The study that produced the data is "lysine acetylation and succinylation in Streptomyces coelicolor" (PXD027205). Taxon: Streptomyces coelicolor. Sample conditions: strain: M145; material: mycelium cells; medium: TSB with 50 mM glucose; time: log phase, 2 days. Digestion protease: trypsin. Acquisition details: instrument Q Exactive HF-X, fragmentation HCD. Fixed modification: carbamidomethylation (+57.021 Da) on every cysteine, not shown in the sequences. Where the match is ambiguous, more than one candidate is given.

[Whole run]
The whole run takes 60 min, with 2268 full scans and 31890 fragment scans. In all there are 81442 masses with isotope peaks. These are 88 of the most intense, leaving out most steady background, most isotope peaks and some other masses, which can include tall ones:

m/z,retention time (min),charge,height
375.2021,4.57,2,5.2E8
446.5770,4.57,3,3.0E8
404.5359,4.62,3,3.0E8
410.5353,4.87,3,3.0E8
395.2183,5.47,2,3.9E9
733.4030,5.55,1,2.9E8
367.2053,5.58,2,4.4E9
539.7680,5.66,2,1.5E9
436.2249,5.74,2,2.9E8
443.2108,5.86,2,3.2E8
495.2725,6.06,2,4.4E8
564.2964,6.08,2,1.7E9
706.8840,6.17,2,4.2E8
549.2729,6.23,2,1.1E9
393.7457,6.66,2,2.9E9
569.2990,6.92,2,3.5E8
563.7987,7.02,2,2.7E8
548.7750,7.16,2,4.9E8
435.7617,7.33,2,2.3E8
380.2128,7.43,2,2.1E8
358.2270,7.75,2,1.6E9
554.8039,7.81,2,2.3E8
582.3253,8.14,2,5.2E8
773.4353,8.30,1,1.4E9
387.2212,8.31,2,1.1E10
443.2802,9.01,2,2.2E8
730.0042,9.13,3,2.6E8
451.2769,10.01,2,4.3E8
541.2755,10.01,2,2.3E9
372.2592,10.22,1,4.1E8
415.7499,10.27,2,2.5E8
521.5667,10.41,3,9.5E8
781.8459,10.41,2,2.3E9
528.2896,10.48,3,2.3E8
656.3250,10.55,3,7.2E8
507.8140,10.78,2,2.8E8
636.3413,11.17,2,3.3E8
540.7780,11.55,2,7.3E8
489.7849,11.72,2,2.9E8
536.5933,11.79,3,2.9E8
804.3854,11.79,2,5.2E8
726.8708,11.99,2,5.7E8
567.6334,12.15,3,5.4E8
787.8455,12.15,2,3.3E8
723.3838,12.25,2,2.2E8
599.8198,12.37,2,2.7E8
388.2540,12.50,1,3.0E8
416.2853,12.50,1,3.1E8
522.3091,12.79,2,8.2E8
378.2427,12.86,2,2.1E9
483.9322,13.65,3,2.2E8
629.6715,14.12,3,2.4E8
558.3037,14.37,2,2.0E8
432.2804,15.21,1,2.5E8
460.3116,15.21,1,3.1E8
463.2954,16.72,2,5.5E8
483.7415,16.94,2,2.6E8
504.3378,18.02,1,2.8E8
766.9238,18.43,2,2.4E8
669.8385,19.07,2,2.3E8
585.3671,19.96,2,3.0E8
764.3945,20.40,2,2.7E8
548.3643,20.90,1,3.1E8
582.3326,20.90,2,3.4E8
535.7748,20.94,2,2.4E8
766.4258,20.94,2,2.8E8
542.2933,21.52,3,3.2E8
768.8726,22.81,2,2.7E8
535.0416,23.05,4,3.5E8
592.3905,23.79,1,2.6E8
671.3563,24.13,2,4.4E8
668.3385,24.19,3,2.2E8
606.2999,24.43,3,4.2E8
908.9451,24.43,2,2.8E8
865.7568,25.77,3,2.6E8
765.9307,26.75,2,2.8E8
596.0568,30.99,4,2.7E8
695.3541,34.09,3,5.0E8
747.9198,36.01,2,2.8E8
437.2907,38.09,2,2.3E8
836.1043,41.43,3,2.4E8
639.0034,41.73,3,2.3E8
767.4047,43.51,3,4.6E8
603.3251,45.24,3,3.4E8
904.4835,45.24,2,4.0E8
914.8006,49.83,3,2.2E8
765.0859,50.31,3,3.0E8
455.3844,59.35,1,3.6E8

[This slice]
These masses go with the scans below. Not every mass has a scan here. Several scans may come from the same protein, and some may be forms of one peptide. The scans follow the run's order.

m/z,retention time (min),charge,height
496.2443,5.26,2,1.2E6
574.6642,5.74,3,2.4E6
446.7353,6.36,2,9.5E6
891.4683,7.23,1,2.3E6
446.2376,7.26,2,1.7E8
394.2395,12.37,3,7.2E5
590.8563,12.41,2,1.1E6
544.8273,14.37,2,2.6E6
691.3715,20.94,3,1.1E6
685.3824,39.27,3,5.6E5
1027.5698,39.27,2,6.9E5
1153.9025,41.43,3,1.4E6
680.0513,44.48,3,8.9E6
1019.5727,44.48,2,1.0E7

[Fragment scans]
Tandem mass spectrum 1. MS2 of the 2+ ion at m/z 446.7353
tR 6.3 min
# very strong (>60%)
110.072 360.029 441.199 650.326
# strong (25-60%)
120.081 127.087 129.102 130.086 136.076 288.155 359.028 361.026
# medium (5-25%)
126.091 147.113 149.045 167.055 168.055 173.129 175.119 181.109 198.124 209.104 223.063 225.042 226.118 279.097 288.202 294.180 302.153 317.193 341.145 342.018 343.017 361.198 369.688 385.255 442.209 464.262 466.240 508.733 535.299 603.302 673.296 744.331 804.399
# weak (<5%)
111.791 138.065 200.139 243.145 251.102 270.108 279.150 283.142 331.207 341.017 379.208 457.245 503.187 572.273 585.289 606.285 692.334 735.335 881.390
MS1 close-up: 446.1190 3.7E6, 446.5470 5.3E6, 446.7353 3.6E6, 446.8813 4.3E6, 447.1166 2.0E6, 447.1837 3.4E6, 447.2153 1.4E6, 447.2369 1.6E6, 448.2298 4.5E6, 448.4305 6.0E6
Shortlist:
1. AK(ac)DAFAAR with an M+1 precursor - highly likely, 90%
Assignments: Imm-F 120.08 | Imm-K(ac)-NH3 126.09 | y1 175.12 | y3 317.19 | y4 464.26 | y5 535.30 | y6 650.33

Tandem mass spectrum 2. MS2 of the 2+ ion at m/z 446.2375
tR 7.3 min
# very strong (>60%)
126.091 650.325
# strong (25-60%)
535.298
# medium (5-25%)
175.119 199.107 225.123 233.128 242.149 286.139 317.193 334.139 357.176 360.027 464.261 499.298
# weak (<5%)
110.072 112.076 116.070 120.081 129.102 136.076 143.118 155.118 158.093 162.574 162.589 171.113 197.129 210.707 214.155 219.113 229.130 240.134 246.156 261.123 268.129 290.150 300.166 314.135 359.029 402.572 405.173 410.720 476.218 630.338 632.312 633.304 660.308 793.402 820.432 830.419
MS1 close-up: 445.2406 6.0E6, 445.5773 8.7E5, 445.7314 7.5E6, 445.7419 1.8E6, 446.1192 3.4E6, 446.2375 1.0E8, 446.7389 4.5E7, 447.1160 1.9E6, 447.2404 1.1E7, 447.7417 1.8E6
Shortlist:
1. AK(ac)DAFAAR - almost certain, 99%
Assignments: Imm-F 120.08 | Imm-K(ac)-NH3 126.09 | Imm-K(ac) 143.12 | y1-NH3 158.09 | y1 175.12 | a2 214.16 | internal AF 219.11 | b2-NH3 225.12 | y2-NH3 229.13 | b2 242.15 | y2 246.16 | internal K(ac)D 286.14 | internal AFA 290.15 | y3-NH3 300.17 | y3 317.19 | internal DAF 334.14 | b3 357.18 | internal DAFA 405.17 | y7++ 410.72 | y4 464.26 | y5 535.30 | y6-H2O 632.31 | y6-NH3 633.30 | y6 650.33 | y7 820.43

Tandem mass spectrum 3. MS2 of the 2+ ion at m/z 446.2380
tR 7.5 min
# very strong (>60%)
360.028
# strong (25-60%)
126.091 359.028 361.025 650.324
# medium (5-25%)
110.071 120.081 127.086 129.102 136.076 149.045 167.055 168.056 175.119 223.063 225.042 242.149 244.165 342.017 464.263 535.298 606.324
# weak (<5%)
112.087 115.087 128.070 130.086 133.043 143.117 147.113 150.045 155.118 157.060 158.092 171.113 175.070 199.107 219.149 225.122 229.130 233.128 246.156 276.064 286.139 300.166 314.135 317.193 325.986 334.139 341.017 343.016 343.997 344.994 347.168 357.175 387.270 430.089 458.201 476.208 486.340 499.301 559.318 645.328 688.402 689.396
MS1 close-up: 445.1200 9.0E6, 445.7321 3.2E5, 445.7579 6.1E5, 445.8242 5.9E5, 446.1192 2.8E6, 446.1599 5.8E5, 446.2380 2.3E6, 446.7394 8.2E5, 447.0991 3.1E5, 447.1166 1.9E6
The same precursor as scan 2 and at about the same time. Shared peaks include scan 2's b2, b3, y1, y2, y3, y4, y5 and y6.
Shortlist:
1. AK(ac)DAFAAR - highly likely, 95%
Assignments: Imm-R-NH3 112.09 | Imm-F 120.08 | Imm-K(ac)-NH3 126.09 | Imm-K(ac) 143.12 | y1-NH3 158.09 | y1 175.12 | b2-NH3 225.12 | y2-NH3 229.13 | b2 242.15 | y2 246.16 | y3-NH3 300.17 | y3 317.19 | internal DAF 334.14 | b3 357.18 | y4 464.26 | y5 535.30 | y6 650.32

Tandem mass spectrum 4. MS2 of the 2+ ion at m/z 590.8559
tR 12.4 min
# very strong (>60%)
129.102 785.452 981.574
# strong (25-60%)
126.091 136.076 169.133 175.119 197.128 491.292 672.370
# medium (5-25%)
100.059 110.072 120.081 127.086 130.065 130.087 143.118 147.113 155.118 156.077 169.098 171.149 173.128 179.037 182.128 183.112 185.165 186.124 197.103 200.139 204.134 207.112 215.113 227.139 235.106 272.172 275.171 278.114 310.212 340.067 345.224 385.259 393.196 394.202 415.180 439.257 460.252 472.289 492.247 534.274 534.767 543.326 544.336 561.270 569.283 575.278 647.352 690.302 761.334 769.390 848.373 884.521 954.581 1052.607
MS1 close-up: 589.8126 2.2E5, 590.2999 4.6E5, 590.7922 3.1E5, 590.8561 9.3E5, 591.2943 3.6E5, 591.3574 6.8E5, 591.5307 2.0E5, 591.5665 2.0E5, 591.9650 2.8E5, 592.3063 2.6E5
Shortlist:
1. KAPVLEASPLR - almost certain, 99%
Assignments: y1 175.12 | b2-H2O 182.13 | b2-NH3 183.11 | b2 200.14 | internal PVL 310.21 | y3 385.26 | internal PVLE 439.26 | y4 472.29 | y9++ 491.29 | y5 543.33 | y6 672.37 | y7 785.45 | y8 884.52 | y9 981.57 | y10 1052.61

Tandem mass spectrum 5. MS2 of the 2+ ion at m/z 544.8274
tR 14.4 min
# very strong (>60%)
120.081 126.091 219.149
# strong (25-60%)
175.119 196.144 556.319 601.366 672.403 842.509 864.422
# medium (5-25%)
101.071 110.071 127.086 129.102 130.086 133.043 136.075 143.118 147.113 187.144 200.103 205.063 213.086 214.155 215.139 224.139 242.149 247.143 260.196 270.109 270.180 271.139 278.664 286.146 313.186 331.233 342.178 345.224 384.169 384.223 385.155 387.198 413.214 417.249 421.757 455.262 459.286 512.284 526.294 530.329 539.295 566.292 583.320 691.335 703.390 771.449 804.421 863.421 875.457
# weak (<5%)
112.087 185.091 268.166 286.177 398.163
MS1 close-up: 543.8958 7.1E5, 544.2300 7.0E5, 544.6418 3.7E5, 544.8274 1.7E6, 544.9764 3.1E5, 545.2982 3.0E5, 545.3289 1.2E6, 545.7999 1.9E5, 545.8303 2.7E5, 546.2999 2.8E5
Shortlist:
1. FVK(ac)AAAQALK - almost certain, 99%
Assignments: Imm-Q 101.07 | Imm-F 120.08 | Imm-K(ac)-NH3 126.09 | y1-H2O 129.10 | y1-NH3 130.09 | Imm-K(ac) 143.12 | y1 147.11 | a2 219.15 | b2 247.14 | y2 260.20 | internal AAQ 271.14 | internal K(ac)AA 313.19 | y3 331.23 | internal AAAQ 342.18 | internal K(ac)AAA 384.22 | b3 417.25 | y8++ 421.76 | y5 530.33 | y6 601.37 | y7 672.40 | y8 842.51

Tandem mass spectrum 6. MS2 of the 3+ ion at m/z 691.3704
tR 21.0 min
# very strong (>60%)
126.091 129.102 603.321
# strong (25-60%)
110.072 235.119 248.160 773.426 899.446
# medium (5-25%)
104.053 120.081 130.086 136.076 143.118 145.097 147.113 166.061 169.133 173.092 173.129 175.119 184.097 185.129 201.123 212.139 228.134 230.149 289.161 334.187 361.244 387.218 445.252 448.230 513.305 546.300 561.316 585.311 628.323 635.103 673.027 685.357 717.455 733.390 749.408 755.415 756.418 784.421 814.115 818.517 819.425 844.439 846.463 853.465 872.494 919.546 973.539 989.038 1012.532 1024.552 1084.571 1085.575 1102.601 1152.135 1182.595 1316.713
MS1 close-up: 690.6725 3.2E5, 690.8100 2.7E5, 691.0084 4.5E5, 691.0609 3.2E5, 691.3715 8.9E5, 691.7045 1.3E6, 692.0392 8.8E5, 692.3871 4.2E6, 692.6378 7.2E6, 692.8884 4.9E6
Shortlist:
1. KLAAEN(deam)GVDLSTVK(ac)GTGVGGR - highly likely, 90%
Assignments: Imm-K(ac)-NH3 126.09 | Imm-K(ac) 143.12 | y1 175.12 | y3 289.16 | y8++ 387.22 | y5 445.25 | b5 513.31 | y6 546.30 | y7-H2O 585.31 | y7 603.32 | b7 685.36 | y8-H2O 755.42 | y8 773.43 | b8 784.42 | y9 872.49 | b9 899.45 | y10 973.54 | b10 1012.53 | b12-H2O 1182.60

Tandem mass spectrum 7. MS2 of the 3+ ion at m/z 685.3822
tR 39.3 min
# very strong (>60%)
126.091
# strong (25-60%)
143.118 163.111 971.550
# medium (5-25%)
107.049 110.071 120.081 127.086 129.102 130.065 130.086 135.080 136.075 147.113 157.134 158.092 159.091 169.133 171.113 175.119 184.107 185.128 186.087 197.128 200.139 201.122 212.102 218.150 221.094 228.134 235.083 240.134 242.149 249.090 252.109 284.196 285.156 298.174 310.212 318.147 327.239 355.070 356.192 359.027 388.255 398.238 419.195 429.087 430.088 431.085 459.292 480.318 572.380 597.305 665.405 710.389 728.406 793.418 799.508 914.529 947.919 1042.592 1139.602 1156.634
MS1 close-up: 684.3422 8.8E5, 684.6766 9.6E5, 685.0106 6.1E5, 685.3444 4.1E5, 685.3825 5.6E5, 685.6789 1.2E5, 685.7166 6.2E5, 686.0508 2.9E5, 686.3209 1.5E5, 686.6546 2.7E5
Shortlist:
1. GLM(ox)TPVIK(ac)NAGDLNLAGIAK - almost certain, 99%
Assignments: Imm-K(ac)-NH3 126.09 | y1-H2O 129.10 | y1-NH3 130.09 | a2 143.12 | y1 147.11 | b2 171.11 | y2-H2O 200.14 | y2-NH3 201.12 | y2 218.15 | internal LAG 242.15 | internal TPV 298.17 | internal PVI 310.21 | b3 318.15 | internal K(ac)NA 356.19 | y4 388.26 | internal IK(ac)N 398.24 | b4 419.20 | y5 459.29 | internal PVIK(ac) 480.32 | y6 572.38 | b6-H2O 597.31 | b7-H2O 710.39 | b7 728.41 | y8 799.51 | y9 914.53 | y10 971.55 | y11 1042.59 | y12-NH3 1139.60 | y12 1156.63

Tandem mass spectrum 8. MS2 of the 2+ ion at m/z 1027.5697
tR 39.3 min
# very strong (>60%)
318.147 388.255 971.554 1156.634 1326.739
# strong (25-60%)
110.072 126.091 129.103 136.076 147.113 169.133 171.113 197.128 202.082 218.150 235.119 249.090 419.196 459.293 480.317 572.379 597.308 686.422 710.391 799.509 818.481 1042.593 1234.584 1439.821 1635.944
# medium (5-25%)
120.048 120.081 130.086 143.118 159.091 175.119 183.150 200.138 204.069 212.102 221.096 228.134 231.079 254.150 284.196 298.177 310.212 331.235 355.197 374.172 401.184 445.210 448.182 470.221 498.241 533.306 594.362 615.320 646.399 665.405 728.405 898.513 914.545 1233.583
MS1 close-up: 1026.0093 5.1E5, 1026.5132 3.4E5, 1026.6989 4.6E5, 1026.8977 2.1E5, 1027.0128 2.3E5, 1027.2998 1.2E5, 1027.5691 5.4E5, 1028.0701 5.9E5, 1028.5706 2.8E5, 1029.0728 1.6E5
Same neutral mass as scan 7, in a different charge state and at about the same time. Recurring here: that scan's y4, y5, y6, y8, y9, y10, y11 and y12.
Shortlist:
1. GLM(ox)TPVIK(ac)NAGDLNLAGIAK - almost certain, 99%
Assignments: Imm-K(ac)-NH3 126.09 | y1-H2O 129.10 | y1-NH3 130.09 | a2 143.12 | y1 147.11 | internal PV-CO 169.13 | b2 171.11 | internal PV 197.13 | y2-H2O 200.14 | y2 218.15 | internal M(ox)T-CO 221.10 | internal LN 228.13 | internal M(ox)T-H2O 231.08 | internal M(ox)T 249.09 | b3-CH4SO 254.15 | internal IK(ac) 284.20 | internal TPV 298.18 | internal PVI 310.21 | b3 318.15 | y3 331.24 | b4-CH4SO 355.20 | y4 388.26 | b4-H2O 401.18 | b4 419.20 | internal M(ox)TPV 445.21 | y5 459.29 | internal PVIK(ac) 480.32 | b5-H2O 498.24 | y6 572.38 | internal PVIK(ac)N 594.36 | b6-H2O 597.31 | b6 615.32 | y7 686.42 | b7-H2O 710.39 | b7 728.41 | y8 799.51 | y16++ 818.48 | b8 898.51 | y9 914.55 | y10 971.55 | y11 1042.59 | y12 1156.63 | y13 1326.74 | y14 1439.82 | y16 1635.94

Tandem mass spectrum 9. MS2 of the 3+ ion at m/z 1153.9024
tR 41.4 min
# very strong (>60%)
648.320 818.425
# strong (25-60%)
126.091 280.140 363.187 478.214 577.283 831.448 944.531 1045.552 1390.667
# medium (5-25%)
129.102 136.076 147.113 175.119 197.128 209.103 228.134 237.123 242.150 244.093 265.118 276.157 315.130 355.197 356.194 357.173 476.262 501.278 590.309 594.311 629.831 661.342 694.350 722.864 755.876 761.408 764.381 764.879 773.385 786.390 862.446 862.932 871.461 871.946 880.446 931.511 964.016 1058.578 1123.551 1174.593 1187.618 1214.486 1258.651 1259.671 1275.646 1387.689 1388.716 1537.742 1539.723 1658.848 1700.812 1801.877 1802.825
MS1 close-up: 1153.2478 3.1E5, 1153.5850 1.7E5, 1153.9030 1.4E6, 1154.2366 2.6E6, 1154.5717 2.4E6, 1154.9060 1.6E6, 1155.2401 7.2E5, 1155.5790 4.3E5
Shortlist:
1. AHAPVNAK(ac)INEAEGTITYFDTENIGIAVDSEK - almost certain, 99%
Assignments: Imm-K(ac)-NH3 126.09 | y1-H2O 129.10 | Imm-Y 136.08 | y1 147.11 | internal PV 197.13 | b2 209.10 | internal IN 228.13 | internal TY-CO 237.12 | internal AK(ac) 242.15 | internal NE 244.09 | internal TY 265.12 | y2 276.16 | b3 280.14 | internal NEA 315.13 | internal NAK(ac) 356.19 | y3 363.19 | b5 476.26 | y4 478.21 | y5 577.28 | b6 590.31 | b11++ 594.31 | b12++ 629.83 | y6 648.32 | b7 661.34 | b13++ 694.35 | b14++ 722.86 | y7 761.41 | b15-H2O++ 764.38 | b15-NH3++ 764.88 | b15++ 773.39 | y8 818.43 | b8 831.45 | b17-NH3++ 871.95 | b17++ 880.45 | y9 931.51 | b9 944.53 | y10 1045.55 | b10 1058.58 | y11 1174.59 | b11 1187.62 | b12 1258.65 | y12 1275.65 | b13 1387.69 | y13 1390.67 | y14 1537.74 | b16 1658.85 | y15 1700.81

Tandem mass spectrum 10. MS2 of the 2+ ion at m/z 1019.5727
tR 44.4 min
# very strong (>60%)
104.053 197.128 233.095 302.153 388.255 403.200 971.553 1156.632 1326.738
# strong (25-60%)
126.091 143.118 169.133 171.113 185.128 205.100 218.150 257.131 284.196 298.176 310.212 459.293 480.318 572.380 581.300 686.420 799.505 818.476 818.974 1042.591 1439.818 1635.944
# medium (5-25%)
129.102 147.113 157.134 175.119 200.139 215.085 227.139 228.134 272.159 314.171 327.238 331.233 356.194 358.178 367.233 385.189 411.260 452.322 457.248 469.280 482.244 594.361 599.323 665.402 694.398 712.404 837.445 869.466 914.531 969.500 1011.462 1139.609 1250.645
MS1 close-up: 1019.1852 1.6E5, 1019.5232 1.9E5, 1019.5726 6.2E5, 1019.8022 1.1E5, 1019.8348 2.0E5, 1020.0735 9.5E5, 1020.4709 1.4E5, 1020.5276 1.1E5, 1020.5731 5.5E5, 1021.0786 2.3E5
Against scan 7, this peptide measures about 15.99 Da lighter. The peaks in common include that scan's y4, y5, y6, y8, y9, y10, y11 and y12. Shifted by that mass: scan 7's b3 to 302.15, b4 to 403.20, b7 to 712.40.
Shortlist:
1. GLMTPVIK(ac)NAGDLNLAGIAK - almost certain, 99%
Assignments: Imm-M 104.05 | Imm-K(ac)-NH3 126.09 | y1-H2O 129.10 | a2 143.12 | y1 147.11 | internal LA-CO 157.13 | internal PV-CO 169.13 | b2 171.11 | internal LA 185.13 | internal PV 197.13 | y2-H2O 200.14 | internal MT-CO 205.10 | internal MT-H2O 215.09 | y2 218.15 | internal LN 228.13 | internal MT 233.10 | internal IK(ac) 284.20 | internal TPV 298.18 | b3 302.15 | internal PVI 310.21 | y3 331.23 | internal K(ac)NA 356.19 | b4-H2O 385.19 | y4 388.26 | b4 403.20 | internal TPVI 411.26 | y5 459.29 | internal IK(ac)NA 469.28 | internal PVIK(ac) 480.32 | b5-H2O 482.24 | y6 572.38 | internal PVIK(ac)N 594.36 | b6 599.32 | internal PVIK(ac)NA 665.40 | y7 686.42 | b7-H2O 694.40 | b7 712.40 | y8 799.51 | y16++ 818.48 | y16++ iso1 818.97 | y9 914.53 | y10 971.55 | y11 1042.59 | y12-NH3 1139.61 | y12 1156.63 | y13 1326.74 | y14 1439.82 | y16 1635.94

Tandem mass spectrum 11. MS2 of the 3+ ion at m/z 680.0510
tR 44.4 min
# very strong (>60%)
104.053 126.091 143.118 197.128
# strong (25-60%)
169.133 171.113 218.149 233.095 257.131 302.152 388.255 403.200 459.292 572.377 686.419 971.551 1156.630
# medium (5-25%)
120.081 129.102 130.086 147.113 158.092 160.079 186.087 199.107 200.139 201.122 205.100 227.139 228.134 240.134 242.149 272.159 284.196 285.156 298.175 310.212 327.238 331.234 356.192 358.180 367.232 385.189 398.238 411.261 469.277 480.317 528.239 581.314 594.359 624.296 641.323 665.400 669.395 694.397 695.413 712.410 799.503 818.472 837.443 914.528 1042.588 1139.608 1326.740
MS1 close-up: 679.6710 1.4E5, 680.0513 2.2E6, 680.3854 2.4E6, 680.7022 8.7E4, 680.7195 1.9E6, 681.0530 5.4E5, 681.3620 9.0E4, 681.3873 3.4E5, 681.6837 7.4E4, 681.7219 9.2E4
Same neutral mass as scan 10, in a different charge state and at about the same time. Shared peaks include that scan's y7, y8, y9, y10, y11, y12, y13 and y16++.
Shortlist:
1. GLMTPVIK(ac)NAGDLNLAGIAK - almost certain, 99%
Assignments: Imm-M 104.05 | Imm-K(ac)-NH3 126.09 | y1-H2O 129.10 | y1-NH3 130.09 | a2 143.12 | y1 147.11 | internal NA-CO 158.09 | internal PV-CO 169.13 | b2 171.11 | internal NA 186.09 | internal PV 197.13 | internal TP 199.11 | y2-H2O 200.14 | y2-NH3 201.12 | internal MT-CO 205.10 | y2 218.15 | internal LN 228.13 | internal MT 233.10 | internal LAG 242.15 | internal IK(ac) 284.20 | internal K(ac)N 285.16 | internal TPV 298.18 | b3 302.15 | internal PVI 310.21 | y3 331.23 | internal K(ac)NA 356.19 | b4-H2O 385.19 | y4 388.26 | internal IK(ac)N 398.24 | b4 403.20 | internal TPVI 411.26 | y5 459.29 | internal IK(ac)NA 469.28 | internal PVIK(ac) 480.32 | y6 572.38 | b6-H2O 581.31 | internal PVIK(ac)N 594.36 | internal PVIK(ac)NA 665.40 | y7-NH3 669.40 | y7 686.42 | b7-H2O 694.40 | b7 712.41 | y8 799.50 | y16++ 818.47 | y9 914.53 | y10 971.55 | y11 1042.59 | y12-NH3 1139.61 | y12 1156.63 | y13 1326.74

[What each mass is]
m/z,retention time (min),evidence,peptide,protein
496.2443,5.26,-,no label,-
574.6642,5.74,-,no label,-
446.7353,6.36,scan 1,AK(ac)DAFAAR with an M+1 precursor,sucB
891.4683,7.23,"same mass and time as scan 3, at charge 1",AK(ac)DAFAAR,sucB
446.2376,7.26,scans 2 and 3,AK(ac)DAFAAR,sucB
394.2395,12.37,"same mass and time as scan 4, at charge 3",KAPVLEASPLR,sucB
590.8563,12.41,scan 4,KAPVLEASPLR,sucB
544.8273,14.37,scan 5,FVK(ac)AAAQALK,sucB
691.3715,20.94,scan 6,KLAAEN(deam)GVDLSTVK(ac)GTGVGGR,sucB
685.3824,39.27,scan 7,GLM(ox)TPVIK(ac)NAGDLNLAGIAK,sucB
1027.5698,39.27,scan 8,GLM(ox)TPVIK(ac)NAGDLNLAGIAK,sucB
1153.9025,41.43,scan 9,AHAPVNAK(ac)INEAEGTITYFDTENIGIAVDSEK,sucB
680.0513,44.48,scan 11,GLMTPVIK(ac)NAGDLNLAGIAK,sucB
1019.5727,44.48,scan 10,GLMTPVIK(ac)NAGDLNLAGIAK,sucB

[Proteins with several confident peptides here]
- Scans 1, 2, 3, 4, 5, 6, 7, 8, 9, 10 and 11: 6 peptides of Dihydrolipoamide acetyltransferase component of pyruvate dehydrogenase complex (sucB, Q9S2Q5). These scans cover residues 292-312, 343-353, 398-405 and 416-477 of its 590 residues.